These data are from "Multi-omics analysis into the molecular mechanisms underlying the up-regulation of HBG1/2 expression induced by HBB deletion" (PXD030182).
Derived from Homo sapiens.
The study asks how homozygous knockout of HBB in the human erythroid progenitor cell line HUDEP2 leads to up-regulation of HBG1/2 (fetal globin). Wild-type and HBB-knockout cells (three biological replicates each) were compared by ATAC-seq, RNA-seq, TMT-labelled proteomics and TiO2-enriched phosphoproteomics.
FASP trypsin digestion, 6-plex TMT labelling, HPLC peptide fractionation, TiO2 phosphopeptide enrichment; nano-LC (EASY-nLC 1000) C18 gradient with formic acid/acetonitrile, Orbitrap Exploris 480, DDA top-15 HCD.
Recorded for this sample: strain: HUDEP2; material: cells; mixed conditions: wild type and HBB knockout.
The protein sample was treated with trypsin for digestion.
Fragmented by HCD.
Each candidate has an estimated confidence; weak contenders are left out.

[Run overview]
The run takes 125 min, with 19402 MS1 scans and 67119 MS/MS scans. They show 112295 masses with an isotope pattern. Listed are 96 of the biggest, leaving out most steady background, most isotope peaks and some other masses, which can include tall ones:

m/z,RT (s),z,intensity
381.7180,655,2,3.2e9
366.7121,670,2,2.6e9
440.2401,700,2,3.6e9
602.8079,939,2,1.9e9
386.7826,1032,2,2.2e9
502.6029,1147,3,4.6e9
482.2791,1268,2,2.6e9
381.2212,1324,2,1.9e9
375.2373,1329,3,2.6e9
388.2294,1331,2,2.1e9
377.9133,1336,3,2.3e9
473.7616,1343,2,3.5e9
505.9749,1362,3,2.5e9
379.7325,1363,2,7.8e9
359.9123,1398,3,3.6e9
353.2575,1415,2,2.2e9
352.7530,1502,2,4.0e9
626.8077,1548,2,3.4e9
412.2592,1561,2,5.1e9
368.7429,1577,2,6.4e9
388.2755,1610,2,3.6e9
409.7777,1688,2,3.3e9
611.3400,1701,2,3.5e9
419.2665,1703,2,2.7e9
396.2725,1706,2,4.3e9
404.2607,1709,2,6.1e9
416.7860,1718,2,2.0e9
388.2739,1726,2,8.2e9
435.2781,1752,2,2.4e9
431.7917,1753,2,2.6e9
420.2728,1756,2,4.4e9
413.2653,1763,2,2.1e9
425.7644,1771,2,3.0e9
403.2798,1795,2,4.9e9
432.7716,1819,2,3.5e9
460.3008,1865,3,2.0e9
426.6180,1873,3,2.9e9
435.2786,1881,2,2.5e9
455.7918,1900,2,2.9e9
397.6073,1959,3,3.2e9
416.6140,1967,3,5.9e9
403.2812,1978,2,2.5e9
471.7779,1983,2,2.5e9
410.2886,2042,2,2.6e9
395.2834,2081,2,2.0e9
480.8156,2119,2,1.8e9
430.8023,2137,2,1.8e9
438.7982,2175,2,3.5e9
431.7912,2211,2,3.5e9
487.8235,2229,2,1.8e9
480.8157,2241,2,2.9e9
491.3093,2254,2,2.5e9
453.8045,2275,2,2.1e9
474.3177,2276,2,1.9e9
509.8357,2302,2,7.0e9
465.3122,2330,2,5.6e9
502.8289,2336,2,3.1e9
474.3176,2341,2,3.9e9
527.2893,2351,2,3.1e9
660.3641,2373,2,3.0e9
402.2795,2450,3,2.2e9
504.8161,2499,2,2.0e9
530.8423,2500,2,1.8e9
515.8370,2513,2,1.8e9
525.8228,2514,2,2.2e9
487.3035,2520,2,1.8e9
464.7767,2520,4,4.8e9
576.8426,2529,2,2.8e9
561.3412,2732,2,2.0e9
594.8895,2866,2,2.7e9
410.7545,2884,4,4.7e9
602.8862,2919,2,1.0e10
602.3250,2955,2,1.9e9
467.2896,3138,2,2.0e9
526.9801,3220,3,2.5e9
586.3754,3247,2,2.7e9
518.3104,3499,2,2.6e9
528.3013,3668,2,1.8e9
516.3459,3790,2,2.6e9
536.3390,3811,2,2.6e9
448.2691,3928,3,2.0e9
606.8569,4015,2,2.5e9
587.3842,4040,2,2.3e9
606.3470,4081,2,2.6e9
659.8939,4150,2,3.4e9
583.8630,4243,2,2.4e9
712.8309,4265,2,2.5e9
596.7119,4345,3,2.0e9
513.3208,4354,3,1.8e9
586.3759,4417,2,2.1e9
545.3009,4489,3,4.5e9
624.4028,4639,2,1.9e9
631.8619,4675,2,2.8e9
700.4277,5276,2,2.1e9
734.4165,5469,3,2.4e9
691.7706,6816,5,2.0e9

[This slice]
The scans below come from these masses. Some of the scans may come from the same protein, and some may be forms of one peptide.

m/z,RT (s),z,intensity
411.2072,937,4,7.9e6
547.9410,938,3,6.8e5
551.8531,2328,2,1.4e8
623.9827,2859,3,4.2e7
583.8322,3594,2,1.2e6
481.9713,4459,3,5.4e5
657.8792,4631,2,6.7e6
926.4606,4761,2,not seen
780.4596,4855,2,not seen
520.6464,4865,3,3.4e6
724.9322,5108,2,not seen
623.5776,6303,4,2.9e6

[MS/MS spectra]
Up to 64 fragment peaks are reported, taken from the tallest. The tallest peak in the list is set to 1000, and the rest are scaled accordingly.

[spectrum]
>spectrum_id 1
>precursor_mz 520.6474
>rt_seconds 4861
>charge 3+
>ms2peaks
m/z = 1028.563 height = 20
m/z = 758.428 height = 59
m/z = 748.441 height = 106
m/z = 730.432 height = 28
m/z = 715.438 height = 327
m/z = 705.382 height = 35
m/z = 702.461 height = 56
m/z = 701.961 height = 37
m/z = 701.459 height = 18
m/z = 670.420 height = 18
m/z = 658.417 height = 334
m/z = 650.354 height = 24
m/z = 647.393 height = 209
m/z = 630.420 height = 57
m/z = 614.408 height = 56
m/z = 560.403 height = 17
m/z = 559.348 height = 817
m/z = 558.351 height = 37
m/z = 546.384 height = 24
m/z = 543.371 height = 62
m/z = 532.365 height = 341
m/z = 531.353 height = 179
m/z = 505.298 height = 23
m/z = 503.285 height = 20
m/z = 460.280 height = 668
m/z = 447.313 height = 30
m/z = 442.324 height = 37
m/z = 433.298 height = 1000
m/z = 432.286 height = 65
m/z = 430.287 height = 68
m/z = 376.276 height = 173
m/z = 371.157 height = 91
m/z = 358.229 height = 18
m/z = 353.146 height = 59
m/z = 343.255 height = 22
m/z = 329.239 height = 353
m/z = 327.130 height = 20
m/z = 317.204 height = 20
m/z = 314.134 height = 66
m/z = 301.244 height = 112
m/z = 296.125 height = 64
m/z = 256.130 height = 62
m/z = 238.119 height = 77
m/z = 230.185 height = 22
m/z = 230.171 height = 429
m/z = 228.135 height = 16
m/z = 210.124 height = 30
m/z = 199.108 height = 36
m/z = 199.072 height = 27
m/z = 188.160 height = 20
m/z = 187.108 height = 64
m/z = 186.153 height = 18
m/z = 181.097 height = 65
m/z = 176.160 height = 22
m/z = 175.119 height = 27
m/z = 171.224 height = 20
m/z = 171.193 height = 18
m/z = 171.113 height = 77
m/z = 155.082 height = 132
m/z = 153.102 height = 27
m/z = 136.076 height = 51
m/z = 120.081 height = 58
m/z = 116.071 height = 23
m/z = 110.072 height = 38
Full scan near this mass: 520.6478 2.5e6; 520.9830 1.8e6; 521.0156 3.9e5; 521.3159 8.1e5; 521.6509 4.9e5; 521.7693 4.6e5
Fragment matches: y1 +K[TMT6plex] 376.276, y2 +G 433.298, y3 +V 532.365, y4 +D 647.393, y5 +T 748.441, b1 +[TMT6plex]-V 329.239, b2 +M 460.280, b3 +V 559.348, b4 +V 658.417, b5 +G 715.438, b8 +PTD 1028.563, y5-H2O 730.432, a1 301.244, a2 432.286, a3 531.353, a4 630.420, int. GP 155.082, int. PT-CO 171.113, int. PT-H2O 181.097, int. PT 199.108, int. GPT-H2O 238.119, int. GPT 256.130, int. PTD-H2O 296.125, int. PTD 314.134, int. GPTD 371.157, tag ion 230.171
Rank 1: [TMT6plex]-VMVVGPTDVGK[TMT6plex] - 0.99
Source protein: Polyribonucleotide 5'-hydroxyl-kinase Clp1 (CLP1, Q92989)

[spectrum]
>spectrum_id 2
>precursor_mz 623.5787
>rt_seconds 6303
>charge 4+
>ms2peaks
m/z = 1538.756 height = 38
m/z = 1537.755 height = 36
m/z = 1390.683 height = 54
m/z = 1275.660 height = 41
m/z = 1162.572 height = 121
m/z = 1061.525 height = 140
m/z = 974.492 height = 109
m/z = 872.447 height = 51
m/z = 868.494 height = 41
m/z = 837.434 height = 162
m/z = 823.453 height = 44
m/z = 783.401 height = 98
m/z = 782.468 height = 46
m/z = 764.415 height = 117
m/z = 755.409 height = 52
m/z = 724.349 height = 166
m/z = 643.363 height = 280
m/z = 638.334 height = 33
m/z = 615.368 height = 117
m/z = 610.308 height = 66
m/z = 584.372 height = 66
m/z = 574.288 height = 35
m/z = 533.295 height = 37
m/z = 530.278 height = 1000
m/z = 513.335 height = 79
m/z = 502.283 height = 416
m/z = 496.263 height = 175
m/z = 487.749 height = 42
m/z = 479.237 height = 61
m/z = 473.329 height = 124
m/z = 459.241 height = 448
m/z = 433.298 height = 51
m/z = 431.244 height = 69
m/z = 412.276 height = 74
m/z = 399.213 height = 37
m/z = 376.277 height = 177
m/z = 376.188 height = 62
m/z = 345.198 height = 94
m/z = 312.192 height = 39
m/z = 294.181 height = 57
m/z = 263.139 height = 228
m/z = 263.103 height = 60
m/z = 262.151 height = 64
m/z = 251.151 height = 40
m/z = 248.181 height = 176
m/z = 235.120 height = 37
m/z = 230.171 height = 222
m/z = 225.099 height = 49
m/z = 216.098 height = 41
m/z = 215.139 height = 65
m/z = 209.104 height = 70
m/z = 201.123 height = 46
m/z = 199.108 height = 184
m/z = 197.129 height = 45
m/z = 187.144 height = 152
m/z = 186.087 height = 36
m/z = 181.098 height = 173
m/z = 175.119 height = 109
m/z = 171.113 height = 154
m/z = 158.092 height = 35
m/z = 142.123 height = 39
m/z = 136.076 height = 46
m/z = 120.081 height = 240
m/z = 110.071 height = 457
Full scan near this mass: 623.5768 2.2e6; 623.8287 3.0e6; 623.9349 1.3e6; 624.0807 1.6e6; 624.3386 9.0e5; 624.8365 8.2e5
Fragment matches: y1 +R 175.119, y2 +S 262.151, y3 +H 399.213, y4 +P 496.263, y5 +N 610.308, y6 +N 724.349, y7 +L 837.434, y8 +H 974.492, y8^2 487.749, y9 +S 1061.525, y10 +T 1162.572, y11 +L 1275.660, y11^2 638.334, y12 +D 1390.683, y13 +F 1537.755, b1 +[TMT6plex]-D 345.198, b2 +N 459.241, b3 +A 530.278, b4 +I 643.363, y1-NH3 158.092, y4-NH3 479.237, b6-H2O 823.453, a2 431.244, a3 502.283, a4 615.368, int. PT-CO 171.113, int. PT-H2O 181.098, int. NA 186.087, int. TI-CO 187.144, int. TI-H2O 197.129, int. PT 199.108, int. TI 215.139, int. SH 225.099, int. PH 235.120, int. HL 251.151, int. FD 263.103, int. IPT-H2O 294.181, int. IPT 312.192, int. IFD 376.188, int. PTIFD 574.288, H immonium 110.071, F immonium 120.081, tag ion 230.171, y13+i 1538.756
Rank 1: [TMT6plex]-DNAIPTIFDLTSHLNNPHSR - 0.99
Source protein: 52 kDa repressor of the inhibitor of the protein kinase (THAP12, O43422)

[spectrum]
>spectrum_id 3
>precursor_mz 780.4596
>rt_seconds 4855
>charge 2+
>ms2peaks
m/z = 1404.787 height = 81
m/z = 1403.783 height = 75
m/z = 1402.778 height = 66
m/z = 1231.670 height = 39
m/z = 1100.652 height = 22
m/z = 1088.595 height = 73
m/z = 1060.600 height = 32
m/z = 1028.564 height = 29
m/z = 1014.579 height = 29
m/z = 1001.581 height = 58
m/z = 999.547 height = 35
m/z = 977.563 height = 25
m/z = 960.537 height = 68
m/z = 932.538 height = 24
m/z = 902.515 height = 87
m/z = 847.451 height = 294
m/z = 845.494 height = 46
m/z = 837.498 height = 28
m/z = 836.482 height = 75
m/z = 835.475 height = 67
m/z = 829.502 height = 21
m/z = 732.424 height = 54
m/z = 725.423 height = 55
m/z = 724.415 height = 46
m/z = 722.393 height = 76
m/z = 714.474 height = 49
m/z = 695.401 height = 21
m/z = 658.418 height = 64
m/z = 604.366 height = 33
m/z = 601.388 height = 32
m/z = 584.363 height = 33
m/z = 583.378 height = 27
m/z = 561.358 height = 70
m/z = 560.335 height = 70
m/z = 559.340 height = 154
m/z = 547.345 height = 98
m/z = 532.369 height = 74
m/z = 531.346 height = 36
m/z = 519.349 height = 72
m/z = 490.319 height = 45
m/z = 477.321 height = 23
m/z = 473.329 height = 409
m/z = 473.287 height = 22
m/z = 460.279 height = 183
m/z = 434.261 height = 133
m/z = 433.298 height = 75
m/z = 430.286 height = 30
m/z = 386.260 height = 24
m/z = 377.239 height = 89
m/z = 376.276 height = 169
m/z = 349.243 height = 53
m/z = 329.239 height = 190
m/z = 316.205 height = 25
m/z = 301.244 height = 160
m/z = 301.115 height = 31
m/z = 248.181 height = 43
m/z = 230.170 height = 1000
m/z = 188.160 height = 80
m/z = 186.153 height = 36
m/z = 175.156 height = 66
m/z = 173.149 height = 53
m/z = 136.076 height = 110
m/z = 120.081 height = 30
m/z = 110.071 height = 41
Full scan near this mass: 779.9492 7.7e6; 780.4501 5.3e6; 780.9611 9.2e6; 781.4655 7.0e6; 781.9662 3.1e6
The same neutral mass as scan 1, at another charge and at about the same time. The peaks in common include scan 1's b1, b2, b4, b8, y1, y2 and y3.
Fragment matches: y1 +K[TMT6plex] 376.276, y2 +G 433.298, y3 +V 532.369, y6 +PTD 845.494, y7 +G 902.515, y8 +V 1001.581, y9 +V 1100.652, b1 +[TMT6plex]-V 329.239, b2 +M 460.279, b4 +VV 658.418, b8 1028.564, a1 301.244, tag ion 230.170
Rank 1: [TMT6plex]-VMVVGPTDVGK[TMT6plex] - 0.90
Source protein: Polyribonucleotide 5'-hydroxyl-kinase Clp1 (CLP1, Q92989)

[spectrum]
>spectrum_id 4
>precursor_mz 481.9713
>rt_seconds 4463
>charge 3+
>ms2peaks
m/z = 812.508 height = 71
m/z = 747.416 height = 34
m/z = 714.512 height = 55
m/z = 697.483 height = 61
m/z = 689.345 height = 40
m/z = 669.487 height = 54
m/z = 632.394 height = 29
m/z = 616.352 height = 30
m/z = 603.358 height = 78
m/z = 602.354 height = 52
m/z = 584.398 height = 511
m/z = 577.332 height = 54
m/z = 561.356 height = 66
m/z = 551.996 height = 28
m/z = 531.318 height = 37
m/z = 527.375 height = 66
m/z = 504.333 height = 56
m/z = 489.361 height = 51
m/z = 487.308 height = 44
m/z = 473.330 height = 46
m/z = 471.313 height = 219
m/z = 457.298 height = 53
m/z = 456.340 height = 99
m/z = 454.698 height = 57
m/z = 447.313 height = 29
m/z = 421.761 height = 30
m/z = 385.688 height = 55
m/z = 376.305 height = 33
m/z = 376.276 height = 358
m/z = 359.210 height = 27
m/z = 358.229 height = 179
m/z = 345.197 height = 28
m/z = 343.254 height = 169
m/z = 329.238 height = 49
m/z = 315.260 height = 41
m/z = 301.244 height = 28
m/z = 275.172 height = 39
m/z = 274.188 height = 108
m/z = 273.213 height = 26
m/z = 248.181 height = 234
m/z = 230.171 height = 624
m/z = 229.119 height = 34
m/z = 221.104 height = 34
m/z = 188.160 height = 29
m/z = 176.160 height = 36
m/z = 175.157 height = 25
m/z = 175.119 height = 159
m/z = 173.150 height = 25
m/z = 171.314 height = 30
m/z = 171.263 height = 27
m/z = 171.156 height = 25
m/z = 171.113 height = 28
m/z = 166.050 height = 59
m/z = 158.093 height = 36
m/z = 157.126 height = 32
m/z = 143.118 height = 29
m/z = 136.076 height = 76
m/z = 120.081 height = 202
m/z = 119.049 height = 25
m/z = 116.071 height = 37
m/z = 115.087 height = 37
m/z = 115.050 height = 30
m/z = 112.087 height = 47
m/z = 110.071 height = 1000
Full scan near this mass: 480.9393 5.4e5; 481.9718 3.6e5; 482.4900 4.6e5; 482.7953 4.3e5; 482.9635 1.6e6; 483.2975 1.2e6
Fragment matches: y1 +K[TMT6plex] 376.276, y2 +Q 504.333, y3 +G 561.356, y4 +A 632.394, y5 +D 747.416, b1 +[TMT6plex]-Q 358.229, b2 +L 471.313, b3 +I 584.398, b4 +I 697.483, b5 +D 812.508, y2-NH3 487.308, a4 669.487, tag ion 230.171
Rank 1: [TMT6plex]-QLIIDAGQK[TMT6plex] - 0.99
Source protein: N-acetyltransferase ESCO2 (ESCO2, Q56NI9) (or a close relative)

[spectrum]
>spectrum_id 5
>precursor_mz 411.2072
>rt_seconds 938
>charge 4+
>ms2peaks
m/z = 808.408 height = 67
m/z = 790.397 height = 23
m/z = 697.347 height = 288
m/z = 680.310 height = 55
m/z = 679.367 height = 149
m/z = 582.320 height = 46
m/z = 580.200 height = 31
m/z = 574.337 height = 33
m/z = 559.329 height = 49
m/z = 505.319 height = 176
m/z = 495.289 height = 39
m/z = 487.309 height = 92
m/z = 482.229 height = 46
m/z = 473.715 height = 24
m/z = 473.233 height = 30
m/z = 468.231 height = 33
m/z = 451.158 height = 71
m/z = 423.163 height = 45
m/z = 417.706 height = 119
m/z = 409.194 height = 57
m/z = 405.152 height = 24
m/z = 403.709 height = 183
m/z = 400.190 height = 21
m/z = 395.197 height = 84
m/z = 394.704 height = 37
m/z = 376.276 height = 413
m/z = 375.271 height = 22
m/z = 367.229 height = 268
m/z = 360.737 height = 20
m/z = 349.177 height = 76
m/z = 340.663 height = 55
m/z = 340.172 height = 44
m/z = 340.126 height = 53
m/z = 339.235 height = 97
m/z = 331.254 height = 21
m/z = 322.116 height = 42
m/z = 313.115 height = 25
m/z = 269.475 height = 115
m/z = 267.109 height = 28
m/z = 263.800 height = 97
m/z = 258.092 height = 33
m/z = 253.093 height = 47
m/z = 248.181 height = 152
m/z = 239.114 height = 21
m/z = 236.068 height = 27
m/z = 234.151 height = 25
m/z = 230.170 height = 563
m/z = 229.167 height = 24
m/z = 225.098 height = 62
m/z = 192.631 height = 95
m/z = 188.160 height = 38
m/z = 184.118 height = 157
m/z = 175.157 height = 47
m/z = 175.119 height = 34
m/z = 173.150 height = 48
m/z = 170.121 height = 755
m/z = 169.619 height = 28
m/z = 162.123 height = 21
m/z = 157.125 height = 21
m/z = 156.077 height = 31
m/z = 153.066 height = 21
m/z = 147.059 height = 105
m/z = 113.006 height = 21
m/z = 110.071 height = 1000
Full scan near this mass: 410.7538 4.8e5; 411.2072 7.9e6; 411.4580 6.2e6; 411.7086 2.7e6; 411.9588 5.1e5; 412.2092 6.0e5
Fragment matches: y1 +K[+229.1629] 376.276, y2 +E 505.319, y3 +C[+71.0371] 679.367, y4 +E 808.408, y5^2 +H 473.233, b1 +[+229.1629]-H 367.229, b1^2 184.118, b2 +Q 495.289, b3 +S 582.320, b4 +D 697.347, b4^2 349.177, b5^2 +H 417.706, b6^2 +E 482.229, y2-H2O 487.309, y4-H2O 790.397, b4-H2O^2 340.172, b4-NH3^2 340.663, b5-NH3^2 409.194, b6-NH3^2 473.715, a1 339.235, int. DH-CO 225.098, int. HE-CO 239.114, int. DH 253.093, int. HE 267.109, int. SDH-H2O 322.116, int. SDH 340.126, H immonium 110.071, tag ion 230.170
Rank 1: [+229.1629]-HQSDHEC[+71.0371]EK[+229.1629] - 0.90
Source protein: AN1-type zinc finger protein 1 (ZFAND1, Q8TCF1)

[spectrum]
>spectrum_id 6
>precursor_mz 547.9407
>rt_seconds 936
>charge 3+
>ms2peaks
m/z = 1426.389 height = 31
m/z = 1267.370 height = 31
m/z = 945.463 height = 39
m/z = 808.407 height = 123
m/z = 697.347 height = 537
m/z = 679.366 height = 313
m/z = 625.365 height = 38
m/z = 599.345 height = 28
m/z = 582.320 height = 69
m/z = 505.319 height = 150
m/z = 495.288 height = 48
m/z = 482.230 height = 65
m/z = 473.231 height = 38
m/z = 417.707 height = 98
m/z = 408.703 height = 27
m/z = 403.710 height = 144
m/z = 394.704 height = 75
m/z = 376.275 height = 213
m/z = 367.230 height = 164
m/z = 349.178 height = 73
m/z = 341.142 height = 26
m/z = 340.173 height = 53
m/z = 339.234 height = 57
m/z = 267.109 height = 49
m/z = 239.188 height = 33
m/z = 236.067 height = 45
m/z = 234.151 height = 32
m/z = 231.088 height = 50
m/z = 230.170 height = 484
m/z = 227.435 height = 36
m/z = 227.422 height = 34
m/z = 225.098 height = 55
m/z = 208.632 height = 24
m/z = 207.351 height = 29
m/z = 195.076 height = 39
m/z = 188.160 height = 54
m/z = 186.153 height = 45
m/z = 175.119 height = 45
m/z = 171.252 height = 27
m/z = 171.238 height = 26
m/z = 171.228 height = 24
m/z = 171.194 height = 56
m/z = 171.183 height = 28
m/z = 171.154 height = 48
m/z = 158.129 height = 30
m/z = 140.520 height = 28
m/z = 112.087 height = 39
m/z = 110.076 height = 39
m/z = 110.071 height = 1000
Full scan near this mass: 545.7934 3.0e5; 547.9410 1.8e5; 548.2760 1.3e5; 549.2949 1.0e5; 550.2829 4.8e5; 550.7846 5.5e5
The same neutral mass as scan 5, in a different charge state and at about the same time. Shared peaks include that scan's b4^2, b5^2, b6^2, y1, y2, y3, y4 and y5^2.
Fragment matches: y1 +K[+229.1629] 376.275, y2 +E 505.319, y3 +C[+71.0371] 679.366, y4 +E 808.407, y5 +H 945.463, y5^2 473.231, b1 +[+229.1629]-H 367.230, b2 +Q 495.288, b3 +S 582.320, b4 +D 697.347, b4^2 349.178, b5^2 +H 417.707, b6^2 +E 482.230, b4-H2O^2 340.173, b5-H2O^2 408.703, a1 339.234, int. HE 267.109, H immonium 110.071, tag ion 230.170
Rank 1: [+229.1629]-HQSDHEC[+71.0371]EK[+229.1629] - 0.90
Source protein: AN1-type zinc finger protein 1 (ZFAND1, Q8TCF1)

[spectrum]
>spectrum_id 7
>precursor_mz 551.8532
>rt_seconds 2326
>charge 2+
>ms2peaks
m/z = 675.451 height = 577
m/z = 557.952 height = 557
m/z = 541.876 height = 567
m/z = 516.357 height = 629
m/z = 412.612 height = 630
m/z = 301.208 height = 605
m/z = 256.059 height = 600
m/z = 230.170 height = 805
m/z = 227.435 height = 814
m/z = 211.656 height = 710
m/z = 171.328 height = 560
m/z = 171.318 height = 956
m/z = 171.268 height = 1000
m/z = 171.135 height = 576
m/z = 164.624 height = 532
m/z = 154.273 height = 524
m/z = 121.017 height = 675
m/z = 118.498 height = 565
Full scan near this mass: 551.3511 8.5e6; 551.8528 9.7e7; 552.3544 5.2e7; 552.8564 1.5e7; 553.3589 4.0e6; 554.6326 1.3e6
Fragment matches: nothing assigned
Rank 1: not identified

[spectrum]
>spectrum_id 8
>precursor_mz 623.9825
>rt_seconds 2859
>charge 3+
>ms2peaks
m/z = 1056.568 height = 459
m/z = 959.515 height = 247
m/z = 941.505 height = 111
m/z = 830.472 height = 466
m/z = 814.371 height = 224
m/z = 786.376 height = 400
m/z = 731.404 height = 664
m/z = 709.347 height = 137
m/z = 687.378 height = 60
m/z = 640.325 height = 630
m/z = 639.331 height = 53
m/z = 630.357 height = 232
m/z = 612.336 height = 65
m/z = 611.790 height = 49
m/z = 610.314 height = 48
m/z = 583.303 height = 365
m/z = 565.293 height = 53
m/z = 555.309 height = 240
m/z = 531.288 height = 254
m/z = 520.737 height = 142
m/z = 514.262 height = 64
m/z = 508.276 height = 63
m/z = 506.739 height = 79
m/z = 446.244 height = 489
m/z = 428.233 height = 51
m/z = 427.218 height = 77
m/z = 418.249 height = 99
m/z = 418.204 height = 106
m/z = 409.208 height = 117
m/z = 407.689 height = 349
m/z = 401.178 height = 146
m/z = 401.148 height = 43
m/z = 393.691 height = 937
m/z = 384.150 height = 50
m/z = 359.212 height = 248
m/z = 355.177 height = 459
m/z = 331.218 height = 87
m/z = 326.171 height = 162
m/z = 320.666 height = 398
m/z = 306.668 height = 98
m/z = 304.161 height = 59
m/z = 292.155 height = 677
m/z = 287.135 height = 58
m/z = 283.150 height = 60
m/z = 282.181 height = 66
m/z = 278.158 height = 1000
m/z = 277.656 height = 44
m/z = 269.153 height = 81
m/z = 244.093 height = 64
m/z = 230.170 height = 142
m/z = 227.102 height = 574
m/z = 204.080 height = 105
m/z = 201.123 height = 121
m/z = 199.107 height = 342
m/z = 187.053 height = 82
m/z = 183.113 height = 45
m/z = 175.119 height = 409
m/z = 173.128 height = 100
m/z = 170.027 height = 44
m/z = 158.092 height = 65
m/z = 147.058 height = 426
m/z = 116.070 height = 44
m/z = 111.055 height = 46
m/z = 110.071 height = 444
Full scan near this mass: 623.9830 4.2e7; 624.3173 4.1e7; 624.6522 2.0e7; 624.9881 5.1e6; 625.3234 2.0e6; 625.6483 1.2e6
Fragment matches: y1 +R 175.119, y2 +E 304.161, y3 +N 418.204, y4 +I 531.288, y5 +V 630.357, y6 +T 731.404, y7 +V 830.472, y8 +E 959.515, y9 +P 1056.568, b1 +[+229.1629]-E 359.212, b2 +S 446.244, b3 +H 583.303, b3^2 292.155, b4 +G 640.325, b4^2 320.666, b5 +C[+71.0371] 814.371, b5^2 407.689, b7^2 +PE 520.737, y1-NH3 158.092, y2-NH3 287.135, y3-NH3 401.178, y4-NH3 514.262, y8-H2O 941.505, b2-H2O 428.233, b3-H2O 565.293, b3-H2O^2 283.150, b9-H2O^2 611.790, a1 331.218, a2 418.249, a3 555.309, a5 786.376, int. VT-CO 173.128, int. VT-H2O 183.113, int. PE-CO 199.107, int. VT 201.123, int. PE 227.102, int. NE 244.093, int. PEV 326.171, int. C[+71.0371]PE 401.148, int. PEVT 427.218, H immonium 110.071, tag ion 230.170
Rank 1: [+229.1629]-ESHGC[+71.0371]PEVTVINER - 0.90
Source protein: AN1-type zinc finger protein 1 (ZFAND1, Q8TCF1)

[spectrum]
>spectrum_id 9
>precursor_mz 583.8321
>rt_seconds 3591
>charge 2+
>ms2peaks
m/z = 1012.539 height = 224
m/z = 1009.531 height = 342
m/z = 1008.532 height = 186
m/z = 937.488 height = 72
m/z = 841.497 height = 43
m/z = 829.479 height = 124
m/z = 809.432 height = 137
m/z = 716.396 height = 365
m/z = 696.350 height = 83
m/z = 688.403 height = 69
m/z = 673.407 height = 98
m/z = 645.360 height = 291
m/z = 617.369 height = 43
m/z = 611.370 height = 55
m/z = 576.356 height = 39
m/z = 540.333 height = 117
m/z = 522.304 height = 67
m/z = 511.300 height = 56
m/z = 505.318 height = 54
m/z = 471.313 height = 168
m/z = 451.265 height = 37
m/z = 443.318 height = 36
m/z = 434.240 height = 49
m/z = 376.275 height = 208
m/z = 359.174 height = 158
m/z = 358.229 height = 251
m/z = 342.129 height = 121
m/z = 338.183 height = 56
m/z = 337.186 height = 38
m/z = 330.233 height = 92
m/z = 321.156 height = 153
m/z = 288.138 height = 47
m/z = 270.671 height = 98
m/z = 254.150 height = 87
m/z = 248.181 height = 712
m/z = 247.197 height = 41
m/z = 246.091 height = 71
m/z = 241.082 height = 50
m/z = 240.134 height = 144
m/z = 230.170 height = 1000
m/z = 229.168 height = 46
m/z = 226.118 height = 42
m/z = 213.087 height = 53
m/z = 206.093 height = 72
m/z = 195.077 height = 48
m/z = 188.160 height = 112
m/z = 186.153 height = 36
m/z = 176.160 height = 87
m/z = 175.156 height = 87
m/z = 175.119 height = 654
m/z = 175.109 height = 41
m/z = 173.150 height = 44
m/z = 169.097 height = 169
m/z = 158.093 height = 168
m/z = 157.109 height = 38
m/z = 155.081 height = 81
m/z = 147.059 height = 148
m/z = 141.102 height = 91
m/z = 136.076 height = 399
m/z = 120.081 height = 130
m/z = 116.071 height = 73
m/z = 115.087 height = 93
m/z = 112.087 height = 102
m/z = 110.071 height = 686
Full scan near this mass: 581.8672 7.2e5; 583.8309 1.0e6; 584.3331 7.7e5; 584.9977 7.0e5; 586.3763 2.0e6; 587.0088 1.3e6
Fragment matches: y1 +R 175.119, y2 +Y 338.183, y3 +I 451.265, y4 +A 522.304, y5 +C[+71.0371] 696.350, y6 +L 809.432, b1 +[+229.1629]-Q 358.229, b2 +L 471.313, b3 +C[+71.0371] 645.360, b4 +A 716.396, b5 +I 829.479, y1-H2O 157.109, y1-NH3 158.093, y2-NH3 321.156, y3-NH3 434.240, a1 330.233, a2 443.318, a3 617.369, a4 688.403, int. LC[+71.0371]A 359.174, R-NH3 immonium 112.087, Y immonium 136.076, tag ion 230.170
Rank 1: [+229.1629]-QLC[+71.0371]AIYR - 0.90
Source protein: BLOC-3 complex member HPS1 (HPS1, Q92902)

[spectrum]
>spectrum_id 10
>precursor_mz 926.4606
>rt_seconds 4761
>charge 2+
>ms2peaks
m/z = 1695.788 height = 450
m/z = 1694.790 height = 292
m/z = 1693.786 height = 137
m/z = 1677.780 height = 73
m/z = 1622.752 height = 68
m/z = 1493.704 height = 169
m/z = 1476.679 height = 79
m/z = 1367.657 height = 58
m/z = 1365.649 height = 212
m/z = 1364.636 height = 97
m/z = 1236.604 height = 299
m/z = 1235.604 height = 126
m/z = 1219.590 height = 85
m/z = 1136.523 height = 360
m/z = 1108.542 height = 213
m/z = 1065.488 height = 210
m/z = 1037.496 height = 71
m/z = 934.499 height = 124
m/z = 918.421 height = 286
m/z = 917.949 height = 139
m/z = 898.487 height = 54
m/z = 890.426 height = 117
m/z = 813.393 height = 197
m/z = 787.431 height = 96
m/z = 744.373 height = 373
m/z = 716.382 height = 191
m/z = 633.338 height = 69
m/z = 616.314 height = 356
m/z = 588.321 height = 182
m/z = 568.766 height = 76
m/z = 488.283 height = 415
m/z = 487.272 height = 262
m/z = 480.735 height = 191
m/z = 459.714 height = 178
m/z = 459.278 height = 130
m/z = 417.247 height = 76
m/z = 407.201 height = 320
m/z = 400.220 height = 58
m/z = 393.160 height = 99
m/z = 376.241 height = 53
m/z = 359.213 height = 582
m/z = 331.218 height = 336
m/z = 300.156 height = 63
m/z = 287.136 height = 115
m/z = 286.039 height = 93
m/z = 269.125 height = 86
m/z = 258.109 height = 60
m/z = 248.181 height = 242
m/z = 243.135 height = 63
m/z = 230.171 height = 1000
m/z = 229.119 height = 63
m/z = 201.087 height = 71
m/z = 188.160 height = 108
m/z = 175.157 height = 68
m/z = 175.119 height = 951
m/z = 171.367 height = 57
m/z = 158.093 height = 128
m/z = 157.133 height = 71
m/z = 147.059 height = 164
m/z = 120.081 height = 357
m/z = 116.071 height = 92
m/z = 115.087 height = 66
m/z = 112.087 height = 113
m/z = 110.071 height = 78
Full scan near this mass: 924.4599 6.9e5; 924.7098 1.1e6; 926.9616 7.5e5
Fragment matches: y1 +R 175.119, y3 +LE 417.247, y4 +A 488.283, y7 +AVE 787.431, y8 +F 934.499, y9 +C[+71.0371] 1108.542, y10 +Q 1236.604, y11 +E 1365.649, y12 +Q 1493.704, b1 +[+229.1629]-E 359.213, b2 +Q 487.272, b3 +E 616.314, b4 +Q 744.373, b5 +C[+71.0371] 918.421, b6 +F 1065.488, b7 +A 1136.523, b8 +V 1235.604, b9 +E 1364.636, y1-NH3 158.093, y2-NH3 287.136, y3-NH3 400.220, y12-NH3 1476.679, a1 331.218, a2 459.278, a3 588.321, a4 716.382, a5 890.426, a6 1037.496, p-NH3^2 917.949, int. EA 201.087, int. VE 229.119, int. LE 243.135, int. QE 258.109, int. AVE 300.156, int. C[+71.0371]FA 393.160, R-NH3 immonium 112.087, F immonium 120.081, tag ion 230.171
Rank 1: [+229.1629]-EQEQC[+71.0371]FAVEALER - 0.90
Source protein: BLOC-3 complex member HPS1 (HPS1, Q92902)

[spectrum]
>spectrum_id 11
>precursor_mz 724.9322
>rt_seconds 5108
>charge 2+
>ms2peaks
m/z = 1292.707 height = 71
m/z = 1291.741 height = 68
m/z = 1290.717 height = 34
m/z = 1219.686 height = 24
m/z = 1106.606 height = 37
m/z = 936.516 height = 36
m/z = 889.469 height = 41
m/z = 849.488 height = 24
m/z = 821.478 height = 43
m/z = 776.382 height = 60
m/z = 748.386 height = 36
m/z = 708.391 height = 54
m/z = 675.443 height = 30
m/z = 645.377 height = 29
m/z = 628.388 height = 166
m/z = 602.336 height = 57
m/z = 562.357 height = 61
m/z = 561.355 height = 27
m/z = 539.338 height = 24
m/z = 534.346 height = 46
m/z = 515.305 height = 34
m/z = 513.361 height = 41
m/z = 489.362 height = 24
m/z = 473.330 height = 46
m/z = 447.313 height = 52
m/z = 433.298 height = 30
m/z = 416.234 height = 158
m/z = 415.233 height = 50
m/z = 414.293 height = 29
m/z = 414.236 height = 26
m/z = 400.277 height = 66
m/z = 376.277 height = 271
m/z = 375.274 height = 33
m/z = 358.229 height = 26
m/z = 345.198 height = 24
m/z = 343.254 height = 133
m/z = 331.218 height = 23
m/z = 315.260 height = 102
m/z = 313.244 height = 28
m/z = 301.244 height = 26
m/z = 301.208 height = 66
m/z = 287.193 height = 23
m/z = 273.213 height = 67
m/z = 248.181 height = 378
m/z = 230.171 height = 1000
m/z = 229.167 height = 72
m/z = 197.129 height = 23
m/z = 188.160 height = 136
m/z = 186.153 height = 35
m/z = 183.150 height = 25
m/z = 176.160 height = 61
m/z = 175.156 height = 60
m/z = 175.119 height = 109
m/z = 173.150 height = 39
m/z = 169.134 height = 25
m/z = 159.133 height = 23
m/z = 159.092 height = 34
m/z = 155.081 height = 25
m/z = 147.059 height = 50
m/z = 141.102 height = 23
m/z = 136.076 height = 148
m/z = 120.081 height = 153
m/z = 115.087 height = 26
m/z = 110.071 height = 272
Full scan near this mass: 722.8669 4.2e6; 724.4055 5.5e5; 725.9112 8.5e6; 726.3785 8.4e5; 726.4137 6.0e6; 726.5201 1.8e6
Fragment matches: y1 +K[+229.1629] 376.277, y2 +A 447.313, y3 +S 534.346, y4 +C[+71.0371] 708.391, y5 +I 821.478, y8 +GLD 1106.606, b1 +[+229.1629]-L 343.254, b2 +G 400.277, b3 +L 513.361, b4 +D 628.388, a1 315.260, tag ion 230.171
Rank 1: [+229.1629]-LGLDIC[+71.0371]SAK[+229.1629] - 0.90
Source protein: Trans-3-hydroxy-L-proline dehydratase (L3HYPDH, Q96EM0)

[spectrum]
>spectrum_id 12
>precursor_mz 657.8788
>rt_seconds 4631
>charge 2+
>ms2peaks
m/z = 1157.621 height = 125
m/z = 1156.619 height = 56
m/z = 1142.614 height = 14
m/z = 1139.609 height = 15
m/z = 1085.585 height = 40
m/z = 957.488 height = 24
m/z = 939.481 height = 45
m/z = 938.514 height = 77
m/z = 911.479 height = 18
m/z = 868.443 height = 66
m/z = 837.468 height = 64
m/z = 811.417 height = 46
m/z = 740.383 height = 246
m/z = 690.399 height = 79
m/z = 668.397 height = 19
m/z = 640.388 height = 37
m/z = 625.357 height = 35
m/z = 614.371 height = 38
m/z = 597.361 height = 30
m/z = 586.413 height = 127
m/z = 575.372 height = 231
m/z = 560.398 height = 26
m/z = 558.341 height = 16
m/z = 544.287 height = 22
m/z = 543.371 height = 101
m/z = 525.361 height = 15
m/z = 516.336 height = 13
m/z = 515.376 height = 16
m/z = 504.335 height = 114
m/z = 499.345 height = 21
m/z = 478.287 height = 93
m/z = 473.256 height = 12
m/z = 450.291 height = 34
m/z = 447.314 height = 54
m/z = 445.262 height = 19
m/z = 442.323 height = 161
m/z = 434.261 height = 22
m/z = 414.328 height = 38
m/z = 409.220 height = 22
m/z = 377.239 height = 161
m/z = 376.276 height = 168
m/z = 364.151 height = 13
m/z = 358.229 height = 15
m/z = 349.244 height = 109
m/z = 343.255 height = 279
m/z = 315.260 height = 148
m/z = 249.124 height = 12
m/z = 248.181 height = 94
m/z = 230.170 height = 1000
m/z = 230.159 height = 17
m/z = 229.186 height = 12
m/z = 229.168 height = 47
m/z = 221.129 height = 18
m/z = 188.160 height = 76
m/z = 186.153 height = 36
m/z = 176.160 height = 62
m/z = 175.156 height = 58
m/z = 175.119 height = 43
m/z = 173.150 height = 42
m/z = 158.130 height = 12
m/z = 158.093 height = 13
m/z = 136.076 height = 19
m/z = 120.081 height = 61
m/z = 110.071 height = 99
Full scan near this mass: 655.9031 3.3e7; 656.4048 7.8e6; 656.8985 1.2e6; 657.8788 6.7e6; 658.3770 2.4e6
Fragment matches: y1 +K[TMT6plex] 376.276, y2 +A 447.314, y3 +G 504.335, y4 +A 575.372, y5 +D 690.399, y6 +F 837.468, y7 +T 938.514, b1 +[TMT6plex]-F 377.239, b2 +T 478.287, b3 +F 625.357, b4 +D 740.383, b5 +A 811.417, b6 +G 868.443, b7 +A 939.481, y4-NH3 558.341, a1 349.244, a2 450.291, a3 597.361, a7 911.479, int. TFD 364.151, F immonium 120.081, tag ion 230.170
Rank 1: [TMT6plex]-FTFDAGAK[TMT6plex] - 0.99
Source protein: Polyribonucleotide 5'-hydroxyl-kinase Clp1 (CLP1, Q92989)

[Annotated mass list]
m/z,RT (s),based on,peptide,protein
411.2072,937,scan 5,[+229.1629]-HQSDHEC[+71.0371]EK[+229.1629],ZFAND1
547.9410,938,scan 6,[+229.1629]-HQSDHEC[+71.0371]EK[+229.1629],ZFAND1
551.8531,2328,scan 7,unlabelled,-
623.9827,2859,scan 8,[+229.1629]-ESHGC[+71.0371]PEVTVINER,ZFAND1
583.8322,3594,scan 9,[+229.1629]-QLC[+71.0371]AIYR,HPS1
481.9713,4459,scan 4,[TMT6plex]-QLIIDAGQK[TMT6plex],ESCO2 (or a close relative)
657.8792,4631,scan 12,[TMT6plex]-FTFDAGAK[TMT6plex],CLP1
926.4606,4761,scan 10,[+229.1629]-EQEQC[+71.0371]FAVEALER,HPS1
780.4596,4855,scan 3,[TMT6plex]-VMVVGPTDVGK[TMT6plex],CLP1
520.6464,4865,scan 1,[TMT6plex]-VMVVGPTDVGK[TMT6plex],CLP1
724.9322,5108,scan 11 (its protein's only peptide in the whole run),[+229.1629]-LGLDIC[+71.0371]SAK[+229.1629],L3HYPDH (rests on one peptide)
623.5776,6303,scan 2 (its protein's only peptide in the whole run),[TMT6plex]-DNAIPTIFDLTSHLNNPHSR,THAP12 (rests on one peptide)

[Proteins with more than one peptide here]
- Scans 1, 3 and 12: 2 peptides of Polyribonucleotide 5'-hydroxyl-kinase Clp1 (CLP1, Q92989). These scans cover residues 55-62 and 117-127 of its 425 residues.
- Scans 5, 6 and 8: 2 peptides of AN1-type zinc finger protein 1 (ZFAND1, Q8TCF1). These scans cover residues 40-53 and 92-100 of its 268 residues.
- Scans 9 and 10: 2 peptides of BLOC-3 complex member HPS1 (HPS1, Q92902). These scans cover residues 161-173 and 477-483 of its 700 residues.